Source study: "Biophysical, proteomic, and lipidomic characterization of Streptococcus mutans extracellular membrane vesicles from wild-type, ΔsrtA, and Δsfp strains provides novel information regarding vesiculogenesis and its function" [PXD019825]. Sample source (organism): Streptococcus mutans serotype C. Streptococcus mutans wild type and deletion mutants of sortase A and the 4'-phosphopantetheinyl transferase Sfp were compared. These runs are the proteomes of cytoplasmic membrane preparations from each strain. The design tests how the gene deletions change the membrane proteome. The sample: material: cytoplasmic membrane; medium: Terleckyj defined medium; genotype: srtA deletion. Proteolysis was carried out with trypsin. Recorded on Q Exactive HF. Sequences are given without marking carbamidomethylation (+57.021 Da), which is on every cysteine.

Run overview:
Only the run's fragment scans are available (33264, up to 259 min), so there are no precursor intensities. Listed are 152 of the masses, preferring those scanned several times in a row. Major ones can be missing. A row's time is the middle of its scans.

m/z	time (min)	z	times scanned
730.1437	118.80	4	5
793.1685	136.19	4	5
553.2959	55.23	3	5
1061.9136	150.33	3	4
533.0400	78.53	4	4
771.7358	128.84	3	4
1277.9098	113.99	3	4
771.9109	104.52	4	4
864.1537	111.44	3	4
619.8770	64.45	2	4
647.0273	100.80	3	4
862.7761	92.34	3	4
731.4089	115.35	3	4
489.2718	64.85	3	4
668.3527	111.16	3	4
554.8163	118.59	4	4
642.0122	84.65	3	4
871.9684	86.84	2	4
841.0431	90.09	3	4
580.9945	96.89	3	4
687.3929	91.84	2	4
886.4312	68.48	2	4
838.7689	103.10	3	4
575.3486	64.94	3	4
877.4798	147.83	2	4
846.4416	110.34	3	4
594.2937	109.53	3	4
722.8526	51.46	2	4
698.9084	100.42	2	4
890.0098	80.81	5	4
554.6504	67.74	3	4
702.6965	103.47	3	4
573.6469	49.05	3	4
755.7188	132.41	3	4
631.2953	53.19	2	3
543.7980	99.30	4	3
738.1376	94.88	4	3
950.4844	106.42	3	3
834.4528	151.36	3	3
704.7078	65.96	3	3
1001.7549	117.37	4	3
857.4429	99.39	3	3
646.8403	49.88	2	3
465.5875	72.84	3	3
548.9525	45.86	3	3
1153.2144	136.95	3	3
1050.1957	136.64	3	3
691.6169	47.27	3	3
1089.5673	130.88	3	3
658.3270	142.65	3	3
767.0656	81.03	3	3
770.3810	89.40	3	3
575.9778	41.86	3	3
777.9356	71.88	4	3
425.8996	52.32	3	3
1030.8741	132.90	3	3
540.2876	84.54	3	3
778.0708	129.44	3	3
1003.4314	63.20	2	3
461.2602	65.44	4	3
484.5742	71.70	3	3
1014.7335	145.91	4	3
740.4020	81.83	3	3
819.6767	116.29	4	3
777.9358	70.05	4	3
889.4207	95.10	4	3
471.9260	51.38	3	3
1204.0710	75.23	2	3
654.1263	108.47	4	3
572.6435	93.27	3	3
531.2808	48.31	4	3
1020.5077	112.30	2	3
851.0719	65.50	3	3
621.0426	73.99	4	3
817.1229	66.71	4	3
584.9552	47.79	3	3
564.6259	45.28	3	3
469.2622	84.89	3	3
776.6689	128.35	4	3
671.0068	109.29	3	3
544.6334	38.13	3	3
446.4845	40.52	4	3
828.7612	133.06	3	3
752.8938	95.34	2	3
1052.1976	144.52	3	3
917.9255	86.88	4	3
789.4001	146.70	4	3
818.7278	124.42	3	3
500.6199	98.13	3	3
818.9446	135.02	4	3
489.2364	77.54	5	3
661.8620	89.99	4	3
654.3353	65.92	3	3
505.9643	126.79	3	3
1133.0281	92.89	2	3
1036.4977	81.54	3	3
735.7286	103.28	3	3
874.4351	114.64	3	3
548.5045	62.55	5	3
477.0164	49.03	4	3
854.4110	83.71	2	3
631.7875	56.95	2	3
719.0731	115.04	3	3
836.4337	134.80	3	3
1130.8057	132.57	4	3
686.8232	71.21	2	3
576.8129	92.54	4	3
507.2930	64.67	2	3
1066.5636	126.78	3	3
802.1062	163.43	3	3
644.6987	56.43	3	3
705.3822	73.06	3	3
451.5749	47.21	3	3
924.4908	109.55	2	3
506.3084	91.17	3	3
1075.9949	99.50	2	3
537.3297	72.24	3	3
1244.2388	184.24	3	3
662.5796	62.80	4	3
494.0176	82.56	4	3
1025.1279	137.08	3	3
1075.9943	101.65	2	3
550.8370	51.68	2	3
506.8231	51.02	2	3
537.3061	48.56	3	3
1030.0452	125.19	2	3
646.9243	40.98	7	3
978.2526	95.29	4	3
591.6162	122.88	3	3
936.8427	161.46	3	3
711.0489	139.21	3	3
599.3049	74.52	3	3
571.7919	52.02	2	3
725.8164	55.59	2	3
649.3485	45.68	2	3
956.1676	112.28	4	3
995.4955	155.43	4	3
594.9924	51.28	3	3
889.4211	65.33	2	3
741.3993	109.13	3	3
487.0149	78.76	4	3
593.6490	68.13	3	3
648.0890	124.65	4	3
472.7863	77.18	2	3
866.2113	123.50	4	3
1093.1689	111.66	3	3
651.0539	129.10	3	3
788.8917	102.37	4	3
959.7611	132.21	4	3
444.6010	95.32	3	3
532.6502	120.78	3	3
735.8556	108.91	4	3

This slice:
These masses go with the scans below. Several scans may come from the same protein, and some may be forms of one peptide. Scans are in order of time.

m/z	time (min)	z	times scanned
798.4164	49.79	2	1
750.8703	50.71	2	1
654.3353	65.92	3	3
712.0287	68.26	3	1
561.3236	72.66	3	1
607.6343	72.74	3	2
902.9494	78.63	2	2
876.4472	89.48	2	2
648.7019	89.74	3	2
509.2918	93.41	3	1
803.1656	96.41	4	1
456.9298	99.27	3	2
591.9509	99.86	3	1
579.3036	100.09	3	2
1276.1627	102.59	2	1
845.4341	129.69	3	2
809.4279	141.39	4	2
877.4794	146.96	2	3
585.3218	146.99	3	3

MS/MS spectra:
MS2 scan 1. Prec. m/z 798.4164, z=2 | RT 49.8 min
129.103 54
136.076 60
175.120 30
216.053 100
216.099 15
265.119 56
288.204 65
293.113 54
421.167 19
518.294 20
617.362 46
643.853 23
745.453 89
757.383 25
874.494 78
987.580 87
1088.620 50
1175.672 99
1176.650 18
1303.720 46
Peptide candidates:
  YEQSTLEKVTELR	0.99
From: LemA family protein (lemA, Q93D94)
Marked peaks: 175.120 is y1 +R, 288.204 is y2 +L, 518.294 is y4 +TE, 617.362 is y5 +V, 745.453 is y6 +K, 874.494 is y7 +E, 987.580 is y8 +L, 1088.620 is y9 +T, 1175.672 is y10 +S, 1303.720 is y11 +Q, 293.113 is b2 +YE, 421.167 is b3 +Q, 643.853 is y11-NH3²⁺, 265.119 is a2, 216.099 is int QS, 136.076 is immonium Y

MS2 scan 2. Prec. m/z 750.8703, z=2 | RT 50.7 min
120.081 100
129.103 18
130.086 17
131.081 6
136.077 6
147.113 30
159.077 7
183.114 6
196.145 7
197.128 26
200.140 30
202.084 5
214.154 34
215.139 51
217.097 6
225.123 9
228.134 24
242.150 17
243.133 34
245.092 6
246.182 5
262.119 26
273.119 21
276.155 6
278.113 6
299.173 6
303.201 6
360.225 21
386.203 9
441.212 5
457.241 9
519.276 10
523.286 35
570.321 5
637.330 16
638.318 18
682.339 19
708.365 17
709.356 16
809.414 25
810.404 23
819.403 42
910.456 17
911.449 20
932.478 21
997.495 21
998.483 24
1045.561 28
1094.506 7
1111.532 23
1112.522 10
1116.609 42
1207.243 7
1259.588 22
Peptide candidates:
  QLFNSTTAN[+0.9840]YNVK	0.70
  QLFN[+0.9840]STTANYNVK	0.20
From: LemA family protein (lemA, Q93D94)
Marked peaks for the first candidate: 147.113 is y1 +K, 246.182 is y2 +V, 360.225 is y3 +N, 523.286 is y4 +Y, 638.318 is y5 +N[+0.9840], 709.356 is y6 +A, 810.404 is y7 +T, 911.449 is y8 +T, 998.483 is y9 +S, 1112.522 is y10 +N, 1259.588 is y11 +F, 242.150 is b2 +QL, 129.103 is y1-H2O, 130.086 is y1-NH3, 1094.506 is y10-H2O, 225.123 is b2-NH3, 214.154 is a2, 202.084 is int NS, 262.119 is int FN, 278.113 is int YN, 120.081 is immonium F, 136.077 is immonium Y

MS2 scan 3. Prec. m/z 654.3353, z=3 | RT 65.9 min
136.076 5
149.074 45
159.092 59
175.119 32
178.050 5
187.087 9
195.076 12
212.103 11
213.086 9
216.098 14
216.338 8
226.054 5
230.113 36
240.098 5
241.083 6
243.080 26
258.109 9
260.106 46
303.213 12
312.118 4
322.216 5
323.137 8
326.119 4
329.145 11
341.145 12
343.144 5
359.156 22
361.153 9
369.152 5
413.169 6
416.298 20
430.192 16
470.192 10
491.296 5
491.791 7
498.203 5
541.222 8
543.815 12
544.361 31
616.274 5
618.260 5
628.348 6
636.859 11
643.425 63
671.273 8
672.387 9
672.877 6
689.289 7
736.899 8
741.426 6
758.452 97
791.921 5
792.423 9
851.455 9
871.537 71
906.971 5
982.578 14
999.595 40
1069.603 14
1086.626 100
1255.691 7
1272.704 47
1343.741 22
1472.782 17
Peptide candidates:
  MQTQEAWSQIDVQLKR	0.99
From: LemA family protein (lemA, Q93D94)
Marked peaks: 175.119 is y1 +R, 303.213 is y2 +K, 416.298 is y3 +L, 544.361 is y4 +Q, 643.425 is y5 +V, 322.216 is y5²⁺, 758.452 is y6 +D, 871.537 is y7 +I, 999.595 is y8 +Q, 1086.626 is y9 +S, 543.815 is y9²⁺, 1272.704 is y10 +W, 636.859 is y10²⁺, 1343.741 is y11 +A, 1472.782 is y12 +E, 736.899 is y12²⁺, 851.455 is y14²⁺ +TQ, 260.106 is b2 +MQ, 361.153 is b3 +T, 618.260 is b5 +QE, 689.289 is b6 +A, 741.426 is y6-NH3, 982.578 is y8-NH3, 491.296 is y8-H2O²⁺, 491.791 is y8-NH3²⁺, 1069.603 is y9-NH3, 1255.691 is y10-NH3, 628.348 is y10-NH3²⁺, 791.921 is y13-H2O²⁺, 906.971 is y15-NH3²⁺, 243.080 is b2-NH3, 343.144 is b3-H2O, 212.103 is int QT-H2O, 216.098 is int SQ, 230.113 is int QT, 240.098 is int QE-H2O, 258.109 is int QE, 329.145 is int QEA, 341.145 is int TQE-H2O, 359.156 is int TQE, 430.192 is int TQEA, 159.092 is immonium W, 792.423 is y13-H2O²⁺ 13C

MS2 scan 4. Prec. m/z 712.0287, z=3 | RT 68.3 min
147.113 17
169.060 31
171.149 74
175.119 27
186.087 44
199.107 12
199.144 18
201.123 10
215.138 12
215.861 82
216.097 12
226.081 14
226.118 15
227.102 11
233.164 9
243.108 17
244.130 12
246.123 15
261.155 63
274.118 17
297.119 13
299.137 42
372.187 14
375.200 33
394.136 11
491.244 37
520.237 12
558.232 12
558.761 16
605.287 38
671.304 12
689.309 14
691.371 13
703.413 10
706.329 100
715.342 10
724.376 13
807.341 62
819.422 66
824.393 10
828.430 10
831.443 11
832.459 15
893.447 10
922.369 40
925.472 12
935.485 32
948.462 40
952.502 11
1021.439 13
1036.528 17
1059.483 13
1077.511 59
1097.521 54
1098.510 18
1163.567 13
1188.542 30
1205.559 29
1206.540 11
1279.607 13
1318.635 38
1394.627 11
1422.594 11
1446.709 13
Peptide candidates:
  ANQNFLKLQEELTNTENK	0.99
From: LemA family protein (lemA, Q93D94)
Marked peaks: 147.113 is y1 +K, 261.155 is y2 +N, 491.244 is y4 +TE, 246.123 is y4²⁺, 605.287 is y5 +N, 706.329 is y6 +T, 819.422 is y7 +L, 948.462 is y8 +E, 1077.511 is y9 +E, 1205.559 is y10 +Q, 1318.635 is y11 +L, 186.087 is b2 +AN, 244.130 is y2-NH3, 372.187 is y3-H2O, 689.309 is y6-NH3, 1059.483 is y9-H2O, 1188.542 is y10-NH3, 169.060 is b2-NH3, 297.119 is b3-NH3, 558.232 is b5-NH3, 671.304 is b6-NH3, 215.138 is int LT, 216.097 is int TN, 243.108 is int NQ, 375.200 is int NFL

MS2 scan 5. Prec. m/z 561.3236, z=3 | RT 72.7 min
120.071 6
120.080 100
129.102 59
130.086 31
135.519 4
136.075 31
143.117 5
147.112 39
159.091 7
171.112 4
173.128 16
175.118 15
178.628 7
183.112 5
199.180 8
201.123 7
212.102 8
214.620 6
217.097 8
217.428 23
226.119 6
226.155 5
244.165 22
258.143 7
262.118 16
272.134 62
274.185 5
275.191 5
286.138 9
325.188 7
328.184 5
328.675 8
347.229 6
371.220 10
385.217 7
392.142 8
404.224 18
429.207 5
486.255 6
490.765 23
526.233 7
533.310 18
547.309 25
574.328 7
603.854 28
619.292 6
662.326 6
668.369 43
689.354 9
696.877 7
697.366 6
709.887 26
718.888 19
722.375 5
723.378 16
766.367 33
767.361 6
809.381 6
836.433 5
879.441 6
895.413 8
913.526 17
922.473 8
Peptide candidates:
  RRN[+0.9840]DLIPNLLETVK	0.98
From: LemA family protein (lemA, Q93D94)
Marked peaks: 147.112 is y1 +K, 347.229 is y3 +TV, 913.526 is y8, 214.620 is b3²⁺ +RRN[+0.9840], 272.134 is b4²⁺ +D, 328.675 is b5²⁺ +L, 385.217 is b6²⁺ +I, 490.765 is b8²⁺ +PN, 547.309 is b9²⁺ +L, 603.854 is b10²⁺ +L, 668.369 is b11²⁺ +E, 718.888 is b12²⁺ +T, 129.102 is y1-H2O, 130.086 is y1-NH3, 526.233 is b4-NH3, 709.887 is b12-H2O²⁺

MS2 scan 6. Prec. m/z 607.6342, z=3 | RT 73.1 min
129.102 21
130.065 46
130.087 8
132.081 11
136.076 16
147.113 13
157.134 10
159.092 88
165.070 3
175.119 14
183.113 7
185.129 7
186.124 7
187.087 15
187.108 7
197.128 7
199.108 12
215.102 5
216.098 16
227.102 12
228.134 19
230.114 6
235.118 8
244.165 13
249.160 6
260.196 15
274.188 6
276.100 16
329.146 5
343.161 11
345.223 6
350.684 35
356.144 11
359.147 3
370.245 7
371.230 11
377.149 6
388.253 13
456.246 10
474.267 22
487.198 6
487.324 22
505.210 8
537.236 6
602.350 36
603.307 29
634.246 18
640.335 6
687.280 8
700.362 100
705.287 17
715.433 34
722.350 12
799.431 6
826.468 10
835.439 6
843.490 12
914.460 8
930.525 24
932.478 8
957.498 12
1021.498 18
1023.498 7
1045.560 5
Peptide candidates:
  M[+15.9949]QTQEAWSQIDVQLK	0.99
From: LemA family protein (lemA, Q93D94)
Marked peaks: 147.113 is y1 +K, 260.196 is y2 +L, 388.253 is y3 +Q, 487.324 is y4 +V, 244.165 is y4²⁺, 602.350 is y5 +D, 715.433 is y6 +I, 843.490 is y7 +Q, 930.525 is y8 +S, 276.100 is b2 +M[+15.9949]Q, 377.149 is b3 +T, 505.210 is b4 +Q, 634.246 is b5 +E, 705.287 is b6 +A, 129.102 is y1-H2O, 130.087 is y1-NH3, 370.245 is y3-H2O, 371.230 is y3-NH3, 826.468 is y7-NH3, 487.198 is b4-H2O, 687.280 is b6-H2O, 329.146 is int QEA, 343.161 is int DVQ, 456.246 is int QIDV, 159.092 is immonium W
Probably co-isolated: GKIM[+15.9949]FEIADVPEEVAR [z=3] - 175.119 is y1, 186.124 is b2, 345.223 is y3, 474.267 is y4, 603.307 is y5, 700.362 is y6, 722.350 is b6, 799.431 is y7, 835.439 is b7, 914.460 is y8, 1021.498 is b9

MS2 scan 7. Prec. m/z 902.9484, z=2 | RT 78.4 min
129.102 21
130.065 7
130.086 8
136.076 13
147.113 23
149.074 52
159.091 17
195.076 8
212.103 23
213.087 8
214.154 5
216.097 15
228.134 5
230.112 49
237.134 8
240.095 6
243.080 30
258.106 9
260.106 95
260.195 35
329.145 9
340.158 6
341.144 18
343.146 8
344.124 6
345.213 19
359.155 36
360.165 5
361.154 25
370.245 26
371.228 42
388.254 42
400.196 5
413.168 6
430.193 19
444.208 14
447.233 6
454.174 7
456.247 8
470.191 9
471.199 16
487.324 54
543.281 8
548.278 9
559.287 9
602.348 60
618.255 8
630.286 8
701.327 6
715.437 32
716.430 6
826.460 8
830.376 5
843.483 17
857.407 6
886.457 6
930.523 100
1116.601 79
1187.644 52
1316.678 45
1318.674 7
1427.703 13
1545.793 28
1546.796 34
Relative to scan 6, the neutral mass is about 16.00 Da lighter. Shared peaks include scan 6's y1, y2, y3, y4, y5, y6, y7 and y8. Shifted by that mass: scan 6's b2 to 260.106, b3 to 361.154, b5 to 618.255.
Peptide candidates:
  MQTQEAWSQIDVQLK	0.99
From: LemA family protein (lemA, Q93D94)
Marked peaks: 147.113 is y1 +K, 260.195 is y2 +L, 388.254 is y3 +Q, 487.324 is y4 +V, 602.348 is y5 +D, 715.437 is y6 +I, 843.483 is y7 +Q, 930.523 is y8 +S, 1116.601 is y9 +W, 1187.644 is y10 +A, 1316.678 is y11 +E, 1545.793 is y13 +TQ, 260.106 is b2 +MQ, 361.154 is b3 +T, 618.255 is b5 +QE, 129.102 is y1-H2O, 130.086 is y1-NH3, 370.245 is y3-H2O, 371.228 is y3-NH3, 826.460 is y7-NH3, 1427.703 is y12-NH3, 243.080 is b2-NH3, 343.146 is b3-H2O, 344.124 is b3-NH3, 471.199 is b4-H2O, 212.103 is int QT-H2O, 216.097 is int SQ, 228.134 is int VQ, 230.112 is int QT, 240.095 is int QE-H2O, 258.106 is int QE, 329.145 is int QEA, 341.144 is int TQE-H2O, 359.155 is int TQE, 430.193 is int TQEA, 444.208 is int SQID, 456.247 is int QIDV, 159.091 is immonium W, 1546.796 is y13 13C

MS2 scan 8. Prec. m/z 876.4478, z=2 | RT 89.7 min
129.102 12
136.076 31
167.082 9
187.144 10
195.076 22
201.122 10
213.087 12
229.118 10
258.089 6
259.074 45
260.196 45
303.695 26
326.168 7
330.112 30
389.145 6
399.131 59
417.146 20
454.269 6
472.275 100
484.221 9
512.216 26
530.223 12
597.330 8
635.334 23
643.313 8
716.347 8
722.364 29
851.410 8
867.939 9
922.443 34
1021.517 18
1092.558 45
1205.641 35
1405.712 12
Peptide candidates:
  QM[+15.9949]ASILAVAESYPDLK	0.99
From: LemA family protein (lemA, Q93D94)
Marked peaks: 260.196 is y2 +LK, 472.275 is y4 +PD, 635.334 is y5 +Y, 722.364 is y6 +S, 851.410 is y7 +E, 922.443 is y8 +A, 1021.517 is y9 +V, 1092.558 is y10 +A, 1205.641 is y11 +L, 129.102 is y1-H2O, 454.269 is y4-H2O, 258.089 is b2-H2O, 259.074 is b2-NH3, 330.112 is b3-NH3, 417.146 is b4-NH3, 530.223 is b5-NH3, 643.313 is b6-NH3, 867.939 is precursor-NH3²⁺, 201.122 is int SI, 213.087 is int PD, 229.118 is int DL, 326.168 is int PDL, 136.076 is immonium Y

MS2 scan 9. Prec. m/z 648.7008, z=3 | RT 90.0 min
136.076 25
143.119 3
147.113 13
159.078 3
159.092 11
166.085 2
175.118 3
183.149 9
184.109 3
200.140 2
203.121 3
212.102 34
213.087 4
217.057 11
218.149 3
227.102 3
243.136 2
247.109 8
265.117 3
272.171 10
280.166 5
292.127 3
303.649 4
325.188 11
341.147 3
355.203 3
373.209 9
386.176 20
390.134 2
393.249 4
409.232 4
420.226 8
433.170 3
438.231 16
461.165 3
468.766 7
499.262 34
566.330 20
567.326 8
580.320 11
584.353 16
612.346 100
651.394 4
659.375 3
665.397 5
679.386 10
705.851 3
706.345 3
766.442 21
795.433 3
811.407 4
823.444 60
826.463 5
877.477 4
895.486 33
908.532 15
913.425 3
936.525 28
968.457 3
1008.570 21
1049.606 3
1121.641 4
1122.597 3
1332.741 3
Peptide candidates:
  RNDLIPNLLETVKGYAK	0.99
From: LemA family protein (lemA, Q93D94)
Marked peaks: 147.113 is y1 +K, 218.149 is y2 +A, 438.231 is y4 +GY, 566.330 is y5 +K, 665.397 is y6 +V, 766.442 is y7 +T, 895.486 is y8 +E, 1008.570 is y9 +L, 1332.741 is y12 +PNL, 386.176 is b3 +RND, 499.262 is b4 +L, 612.346 is b5 +I, 355.203 is b6²⁺ +P, 823.444 is b7 +N, 936.525 is b8 +L, 468.766 is b8²⁺, 1049.606 is b9 +L, 200.140 is y2-H2O, 420.226 is y4-H2O, 877.477 is y8-H2O, 584.353 is a5, 908.532 is a8, 184.109 is int PN-CO, 212.102 is int PN, 243.136 is int LE, 292.127 is int GYA, 325.188 is int IPN, 136.076 is immonium Y

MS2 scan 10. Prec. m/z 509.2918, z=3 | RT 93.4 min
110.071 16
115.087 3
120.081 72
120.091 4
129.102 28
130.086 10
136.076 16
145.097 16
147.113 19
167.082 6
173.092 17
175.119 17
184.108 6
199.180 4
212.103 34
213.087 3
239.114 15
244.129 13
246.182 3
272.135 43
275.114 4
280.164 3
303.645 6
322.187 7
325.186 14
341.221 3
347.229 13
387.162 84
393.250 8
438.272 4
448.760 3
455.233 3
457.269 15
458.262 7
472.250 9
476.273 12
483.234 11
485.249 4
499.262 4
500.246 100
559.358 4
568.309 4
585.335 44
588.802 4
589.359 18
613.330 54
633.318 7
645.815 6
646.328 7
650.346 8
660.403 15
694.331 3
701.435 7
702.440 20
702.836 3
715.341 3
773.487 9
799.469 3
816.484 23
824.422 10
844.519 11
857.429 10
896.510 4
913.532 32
Relative to scan 5, the neutral mass is about 156.10 Da lighter. Recurring here: that scan's y1, y3 and y8.
Peptide candidates:
  RN[+0.9840]DLIPNLLETVK	0.99
From: LemA family protein (lemA, Q93D94)
Marked peaks: 147.113 is y1 +K, 246.182 is y2 +V, 347.229 is y3 +T, 476.273 is y4 +E, 589.359 is y5 +L, 702.440 is y6 +L, 816.484 is y7 +N, 913.532 is y8 +P, 457.269 is y8²⁺, 272.135 is b2 +RN[+0.9840], 387.162 is b3 +D, 500.246 is b4 +L, 613.330 is b5 +I, 824.422 is b7 +PN, 129.102 is y1-H2O, 130.086 is y1-NH3, 458.262 is y4-H2O, 896.510 is y8-NH3, 448.760 is y8-NH3²⁺, 472.250 is a4, 585.335 is a5, 184.108 is int PN-CO, 212.103 is int PN, 325.186 is int IPN, 438.272 is int LIPN

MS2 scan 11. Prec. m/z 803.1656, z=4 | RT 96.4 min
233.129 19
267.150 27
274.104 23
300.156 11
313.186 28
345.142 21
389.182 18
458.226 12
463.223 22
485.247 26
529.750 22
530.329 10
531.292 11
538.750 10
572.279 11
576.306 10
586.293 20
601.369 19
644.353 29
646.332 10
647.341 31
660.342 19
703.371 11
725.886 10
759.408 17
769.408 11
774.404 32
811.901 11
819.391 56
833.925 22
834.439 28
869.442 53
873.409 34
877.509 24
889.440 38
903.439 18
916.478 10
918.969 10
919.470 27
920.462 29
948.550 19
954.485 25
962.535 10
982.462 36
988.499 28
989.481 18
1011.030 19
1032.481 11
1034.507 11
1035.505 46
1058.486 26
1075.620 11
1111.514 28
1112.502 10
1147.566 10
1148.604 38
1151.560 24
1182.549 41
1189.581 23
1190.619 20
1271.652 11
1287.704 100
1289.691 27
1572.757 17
Peptide candidates:
  ASDALGKQM[+15.9949]ASILAVAESYPDLKANQNFLK	0.99
From: LemA family protein (lemA, Q93D94)
Marked peaks: 834.439 is y7, 962.535 is y8 +K, 1075.620 is y9 +L, 1287.704 is y11 +PD, 644.353 is y11²⁺, 725.886 is y12²⁺ +Y, 769.408 is y13²⁺ +S, 833.925 is y14²⁺ +E, 869.442 is y15²⁺ +A, 918.969 is y16²⁺ +V, 954.485 is y17²⁺ +A, 1011.030 is y18²⁺ +L, 274.104 is b3 +ASD, 345.142 is b4 +A, 458.226 is b5 +L, 989.481 is b10, 538.750 is b11²⁺ +S, 1189.581 is b12 +I, 1058.486 is b11-H2O, 529.750 is b11-H2O²⁺, 586.293 is b12-H2O²⁺, 300.156 is int DAL

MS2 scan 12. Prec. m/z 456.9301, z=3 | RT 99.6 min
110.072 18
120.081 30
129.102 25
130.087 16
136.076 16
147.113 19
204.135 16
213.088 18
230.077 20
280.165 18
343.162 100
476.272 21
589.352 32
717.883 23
Compared with scan 10, this peptide measures about 157.09 Da lighter. The peaks in common include that scan's y1, y4 and y5. Shifted by that mass: that scan's b3 to 230.077 (b2 here), b4 to 343.162 (b3 here).
Peptide candidates:
  NDLIPNLLETVK	0.90
From: LemA family protein (lemA, Q93D94)
Marked peaks: 147.113 is y1 +K, 476.272 is y4 +ETV, 589.352 is y5 +L, 230.077 is b2 +ND, 343.162 is b3 +L, 129.102 is y1-H2O, 130.087 is y1-NH3

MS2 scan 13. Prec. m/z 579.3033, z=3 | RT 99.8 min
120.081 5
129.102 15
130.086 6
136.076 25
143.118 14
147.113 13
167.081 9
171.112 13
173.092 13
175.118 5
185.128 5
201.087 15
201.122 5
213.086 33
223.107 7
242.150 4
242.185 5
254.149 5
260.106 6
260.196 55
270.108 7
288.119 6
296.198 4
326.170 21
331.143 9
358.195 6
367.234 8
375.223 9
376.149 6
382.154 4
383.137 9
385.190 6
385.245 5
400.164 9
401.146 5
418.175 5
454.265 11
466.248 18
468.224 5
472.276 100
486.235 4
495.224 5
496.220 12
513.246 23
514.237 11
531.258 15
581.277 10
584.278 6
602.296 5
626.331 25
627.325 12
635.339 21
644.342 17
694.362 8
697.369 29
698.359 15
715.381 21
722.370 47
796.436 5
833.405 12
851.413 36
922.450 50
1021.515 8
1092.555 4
Relative to scan 8, this peptide measures about 15.99 Da lighter. Shared peaks include scan 8's y2, y4, y5, y6, y7, y8, y9 and y10.
Peptide candidates:
  QMASILAVAESYPDLK	0.99
From: LemA family protein (lemA, Q93D94)
Marked peaks: 147.113 is y1 +K, 260.196 is y2 +L, 375.223 is y3 +D, 472.276 is y4 +P, 635.339 is y5 +Y, 722.370 is y6 +S, 851.413 is y7 +E, 922.450 is y8 +A, 1021.515 is y9 +V, 1092.555 is y10 +A, 260.106 is b2 +QM, 331.143 is b3 +A, 418.175 is b4 +S, 531.258 is b5 +I, 644.342 is b6 +L, 715.381 is b7 +A, 129.102 is y1-H2O, 130.086 is y1-NH3, 242.185 is y2-H2O, 358.195 is y3-NH3, 454.265 is y4-H2O, 833.405 is y7-H2O, 400.164 is b4-H2O, 401.146 is b4-NH3, 513.246 is b5-H2O, 514.237 is b5-NH3, 626.331 is b6-H2O, 697.369 is b7-H2O, 698.359 is b7-NH3, 796.436 is b8-H2O, 143.118 is int AV-CO, 171.112 is int AV, 173.092 is int AE-CO, 185.128 is int LA, 201.087 is int AE, 201.122 is int SI, 213.086 is int PD, 242.150 is int AVA, 270.108 is int AES-H2O, 288.119 is int AES, 326.170 is int PDL, 376.149 is int YPD, 385.245 is int ASIL, 136.076 is immonium Y

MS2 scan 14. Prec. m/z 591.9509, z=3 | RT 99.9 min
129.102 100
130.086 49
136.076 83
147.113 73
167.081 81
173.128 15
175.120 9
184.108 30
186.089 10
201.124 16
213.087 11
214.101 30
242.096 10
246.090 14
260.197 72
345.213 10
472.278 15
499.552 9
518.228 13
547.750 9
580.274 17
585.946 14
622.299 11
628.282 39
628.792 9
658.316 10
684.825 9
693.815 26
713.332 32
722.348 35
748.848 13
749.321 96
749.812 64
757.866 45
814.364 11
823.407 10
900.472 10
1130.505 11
Compared with scan 13, this peptide measures about 37.94 Da heavier. Recurring here: that scan's y1, y2 and y4. Shifted by that mass: that scan's y10 to 1130.505.
Peptide candidates:
  QMASILAVAESYPDLK + a calcium ion in place of two protons (+37.947 Da) (site open)	0.90
From: LemA family protein (lemA, Q93D94)
Marked peaks: 147.113 is y1 +K, 260.197 is y2 +L, 472.278 is y4 +PD, 1130.505 is y10, 622.299 is y11²⁺ +L, 129.102 is y1-H2O, 130.086 is y1-NH3, 242.096 is b2-H2O, 585.946 is precursor-H2O³⁺, 136.076 is immonium Y

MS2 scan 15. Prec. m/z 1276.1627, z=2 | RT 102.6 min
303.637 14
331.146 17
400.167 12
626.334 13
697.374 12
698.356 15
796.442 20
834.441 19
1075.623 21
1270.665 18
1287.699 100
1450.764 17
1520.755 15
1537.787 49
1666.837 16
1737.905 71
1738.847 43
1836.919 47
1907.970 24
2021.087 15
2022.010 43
Compared with scan 13, this peptide measures about 815.42 Da heavier. The peaks in common include that scan's b3. Moved by the same mass: that scan's y2 to 1075.623 (y9 here), y4 to 1287.699 (y11 here), y5 to 1450.764 (y12 here), y6 to 1537.787 (y13 here), y7 to 1666.837 (y14 here).
Peptide candidates:
  QMASILAVAESYPDLKANQNFLK	0.99
From: LemA family protein (lemA, Q93D94)
Marked peaks: 834.441 is y7, 1075.623 is y9 +LK, 1287.699 is y11 +PD, 1450.764 is y12 +Y, 1537.787 is y13 +S, 1666.837 is y14 +E, 1737.905 is y15 +A, 1836.919 is y16 +V, 1907.970 is y17 +A, 2021.087 is y18 +L, 331.146 is b3 +QMA, 1270.665 is y11-NH3, 1520.755 is y13-NH3, 400.167 is b4-H2O, 626.334 is b6-H2O, 697.374 is b7-H2O, 698.356 is b7-NH3, 796.442 is b8-H2O

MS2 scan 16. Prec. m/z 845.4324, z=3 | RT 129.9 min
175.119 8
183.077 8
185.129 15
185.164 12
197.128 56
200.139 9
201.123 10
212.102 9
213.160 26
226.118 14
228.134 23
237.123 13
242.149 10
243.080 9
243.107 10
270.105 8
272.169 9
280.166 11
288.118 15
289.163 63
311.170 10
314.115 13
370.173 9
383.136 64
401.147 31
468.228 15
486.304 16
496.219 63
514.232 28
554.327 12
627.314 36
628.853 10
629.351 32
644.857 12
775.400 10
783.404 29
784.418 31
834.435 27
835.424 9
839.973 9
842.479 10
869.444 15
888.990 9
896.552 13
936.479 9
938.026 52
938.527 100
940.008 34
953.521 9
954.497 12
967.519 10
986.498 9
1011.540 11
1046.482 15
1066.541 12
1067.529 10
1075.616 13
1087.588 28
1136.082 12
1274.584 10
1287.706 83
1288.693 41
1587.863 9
Compared with scan 15, the neutral mass is about 17.04 Da lighter. Shared peaks include scan 15's y7, y9 and y11. Moved by the same mass: scan 15's b3 to 314.115.
Peptide candidates:
  [-17.0265]-QMASILAVAESYPDLKANQNFLK	0.90
From: LemA family protein (lemA, Q93D94)
Marked peaks: 834.435 is y7, 1075.616 is y9 +LK, 1287.706 is y11 +PD, 869.444 is y15²⁺, 954.497 is y17²⁺ +AV, 243.080 is b2 +[-17.0265]-QM, 314.115 is b3 +A, 401.147 is b4 +S, 514.232 is b5 +I, 627.314 is b6 +L, 383.136 is b4-H2O, 496.219 is b5-H2O, 242.149 is int AVA, 270.105 is int AES-H2O, 288.118 is int AES

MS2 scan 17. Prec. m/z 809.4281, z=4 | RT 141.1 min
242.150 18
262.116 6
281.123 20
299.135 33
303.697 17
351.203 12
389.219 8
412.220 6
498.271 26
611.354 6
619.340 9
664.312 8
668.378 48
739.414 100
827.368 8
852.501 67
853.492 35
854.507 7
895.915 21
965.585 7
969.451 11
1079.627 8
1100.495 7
Peptide candidates:
  QLFNSTTANYNVKLETFPSNLIAGLFGFK	0.90
From: LemA family protein (lemA, Q93D94)
Marked peaks: 351.203 is y3 +GFK, 498.271 is y4 +F, 611.354 is y5 +L, 668.378 is y6 +G, 739.414 is y7 +A, 852.501 is y8 +I, 965.585 is y9 +L, 1079.627 is y10 +N, 242.150 is b2 +QL, 389.219 is b3 +F, 281.123 is int PSN-H2O, 299.135 is int PSN, 412.220 is int PSNL

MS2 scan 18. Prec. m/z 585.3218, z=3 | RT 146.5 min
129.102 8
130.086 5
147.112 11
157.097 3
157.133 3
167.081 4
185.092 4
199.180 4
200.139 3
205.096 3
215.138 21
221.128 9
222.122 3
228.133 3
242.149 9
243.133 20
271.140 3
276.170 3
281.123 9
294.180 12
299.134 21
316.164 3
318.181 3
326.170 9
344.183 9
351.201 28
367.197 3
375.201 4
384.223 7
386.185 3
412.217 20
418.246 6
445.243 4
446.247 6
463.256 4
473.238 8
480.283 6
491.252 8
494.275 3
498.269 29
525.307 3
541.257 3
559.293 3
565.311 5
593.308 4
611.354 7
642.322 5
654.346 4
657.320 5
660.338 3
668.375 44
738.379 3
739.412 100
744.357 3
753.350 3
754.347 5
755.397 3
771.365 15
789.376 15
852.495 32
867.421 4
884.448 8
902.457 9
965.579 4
Compared with scan 17, the neutral mass is about 1480.74 Da lighter. Recurring here: scan 17's y3, y4, y5, y6, y7, y8 and y9.
Peptide candidates:
  LETFPSNLIAGLFGFK	0.99
From: LemA family protein (lemA, Q93D94)
Marked peaks: 147.112 is y1 +K, 294.180 is y2 +F, 351.201 is y3 +G, 498.269 is y4 +F, 611.354 is y5 +L, 668.375 is y6 +G, 739.412 is y7 +A, 852.495 is y8 +I, 965.579 is y9 +L, 243.133 is b2 +LE, 344.183 is b3 +T, 491.252 is b4 +F, 789.376 is b7 +PSN, 902.457 is b8 +L, 129.102 is y1-H2O, 130.086 is y1-NH3, 276.170 is y2-H2O, 326.170 is b3-H2O, 473.238 is b4-H2O, 657.320 is b6-H2O, 771.365 is b7-H2O, 884.448 is b8-H2O, 215.138 is a2, 463.256 is a4, 157.097 is int PS-CO, 167.081 is int PS-H2O, 185.092 is int PS, 200.139 is int NL-CO, 205.096 is int FG, 228.133 is int NL, 242.149 is int IAG, 281.123 is int PSN-H2O, 299.134 is int PSN, 318.181 is int GLF, 375.201 is int GLFG, 412.217 is int PSNL

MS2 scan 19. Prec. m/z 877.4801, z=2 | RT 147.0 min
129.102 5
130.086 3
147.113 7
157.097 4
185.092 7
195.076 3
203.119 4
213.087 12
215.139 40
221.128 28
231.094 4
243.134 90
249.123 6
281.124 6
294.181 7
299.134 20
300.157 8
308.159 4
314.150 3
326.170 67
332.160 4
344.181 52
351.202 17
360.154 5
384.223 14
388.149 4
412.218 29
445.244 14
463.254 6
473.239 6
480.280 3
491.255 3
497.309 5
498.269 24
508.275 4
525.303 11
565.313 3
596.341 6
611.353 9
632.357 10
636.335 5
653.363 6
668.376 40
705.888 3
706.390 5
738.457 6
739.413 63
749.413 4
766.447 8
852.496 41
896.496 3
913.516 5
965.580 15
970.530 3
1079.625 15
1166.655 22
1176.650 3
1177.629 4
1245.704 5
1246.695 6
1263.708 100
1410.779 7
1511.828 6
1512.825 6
Same neutral mass as scan 18, in a different charge state. The peaks in common include scan 18's y2, y3, y4, y5, y6, y7, y8 and y9.
Peptide candidates:
  LETFPSNLIAGLFGFK	0.99
From: LemA family protein (lemA, Q93D94)
Marked peaks: 147.113 is y1 +K, 294.181 is y2 +F, 351.202 is y3 +G, 498.269 is y4 +F, 611.353 is y5 +L, 668.376 is y6 +G, 739.413 is y7 +A, 852.496 is y8 +I, 965.580 is y9 +L, 1079.625 is y10 +N, 1166.655 is y11 +S, 1263.708 is y12 +P, 632.357 is y12²⁺, 1410.779 is y13 +F, 705.888 is y13²⁺, 1511.828 is y14 +T, 243.134 is b2 +LE, 344.181 is b3 +T, 129.102 is y1-H2O, 130.086 is y1-NH3, 1245.704 is y12-H2O, 326.170 is b3-H2O, 473.239 is b4-H2O, 215.139 is a2, 157.097 is int PS-CO, 185.092 is int PS, 221.128 is int TF-CO, 249.123 is int TF, 281.124 is int PSN-H2O, 299.134 is int PSN, 314.150 is int FPS-H2O, 332.160 is int FPS, 412.218 is int PSNL, 525.303 is int PSNLI, 596.341 is int PSNLIA, 1512.825 is y14 13C

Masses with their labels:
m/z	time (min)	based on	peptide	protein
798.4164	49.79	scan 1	YEQSTLEKVTELR	lemA
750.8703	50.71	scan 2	QLFNSTTAN[+0.9840]YNVK (site uncertain)	lemA
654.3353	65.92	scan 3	MQTQEAWSQIDVQLKR	lemA
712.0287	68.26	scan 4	ANQNFLKLQEELTNTENK	lemA
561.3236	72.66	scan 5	RRN[+0.9840]DLIPNLLETVK	lemA
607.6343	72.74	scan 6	M[+15.9949]QTQEAWSQIDVQLK	lemA
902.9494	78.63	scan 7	MQTQEAWSQIDVQLK	lemA
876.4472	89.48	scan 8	QM[+15.9949]ASILAVAESYPDLK	lemA
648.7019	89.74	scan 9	RNDLIPNLLETVKGYAK	lemA
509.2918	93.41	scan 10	RN[+0.9840]DLIPNLLETVK	lemA
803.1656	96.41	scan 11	ASDALGKQM[+15.9949]ASILAVAESYPDLKANQNFLK	lemA
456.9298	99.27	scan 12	NDLIPNLLETVK	lemA
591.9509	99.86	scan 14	QMASILAVAESYPDLK, carrying a calcium ion in place of two protons (+37.947 Da) at an undetermined site	lemA
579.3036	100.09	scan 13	QMASILAVAESYPDLK	lemA
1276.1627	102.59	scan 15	QMASILAVAESYPDLKANQNFLK	lemA
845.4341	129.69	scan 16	[-17.0265]-QMASILAVAESYPDLKANQNFLK	lemA
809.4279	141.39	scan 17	QLFNSTTANYNVKLETFPSNLIAGLFGFK	lemA
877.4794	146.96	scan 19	LETFPSNLIAGLFGFK	lemA
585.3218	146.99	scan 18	LETFPSNLIAGLFGFK	lemA

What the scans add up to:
- Scans 1, 2, 3, 4, 5, 6, 7, 8, 9, 10, 11, 12, 13, 14, 15, 16, 17, 18 and 19: 14 peptides of LemA family protein (lemA, Q93D94). These scans cover residues 29-74, 89-129 and 135-163 of its 186 residues.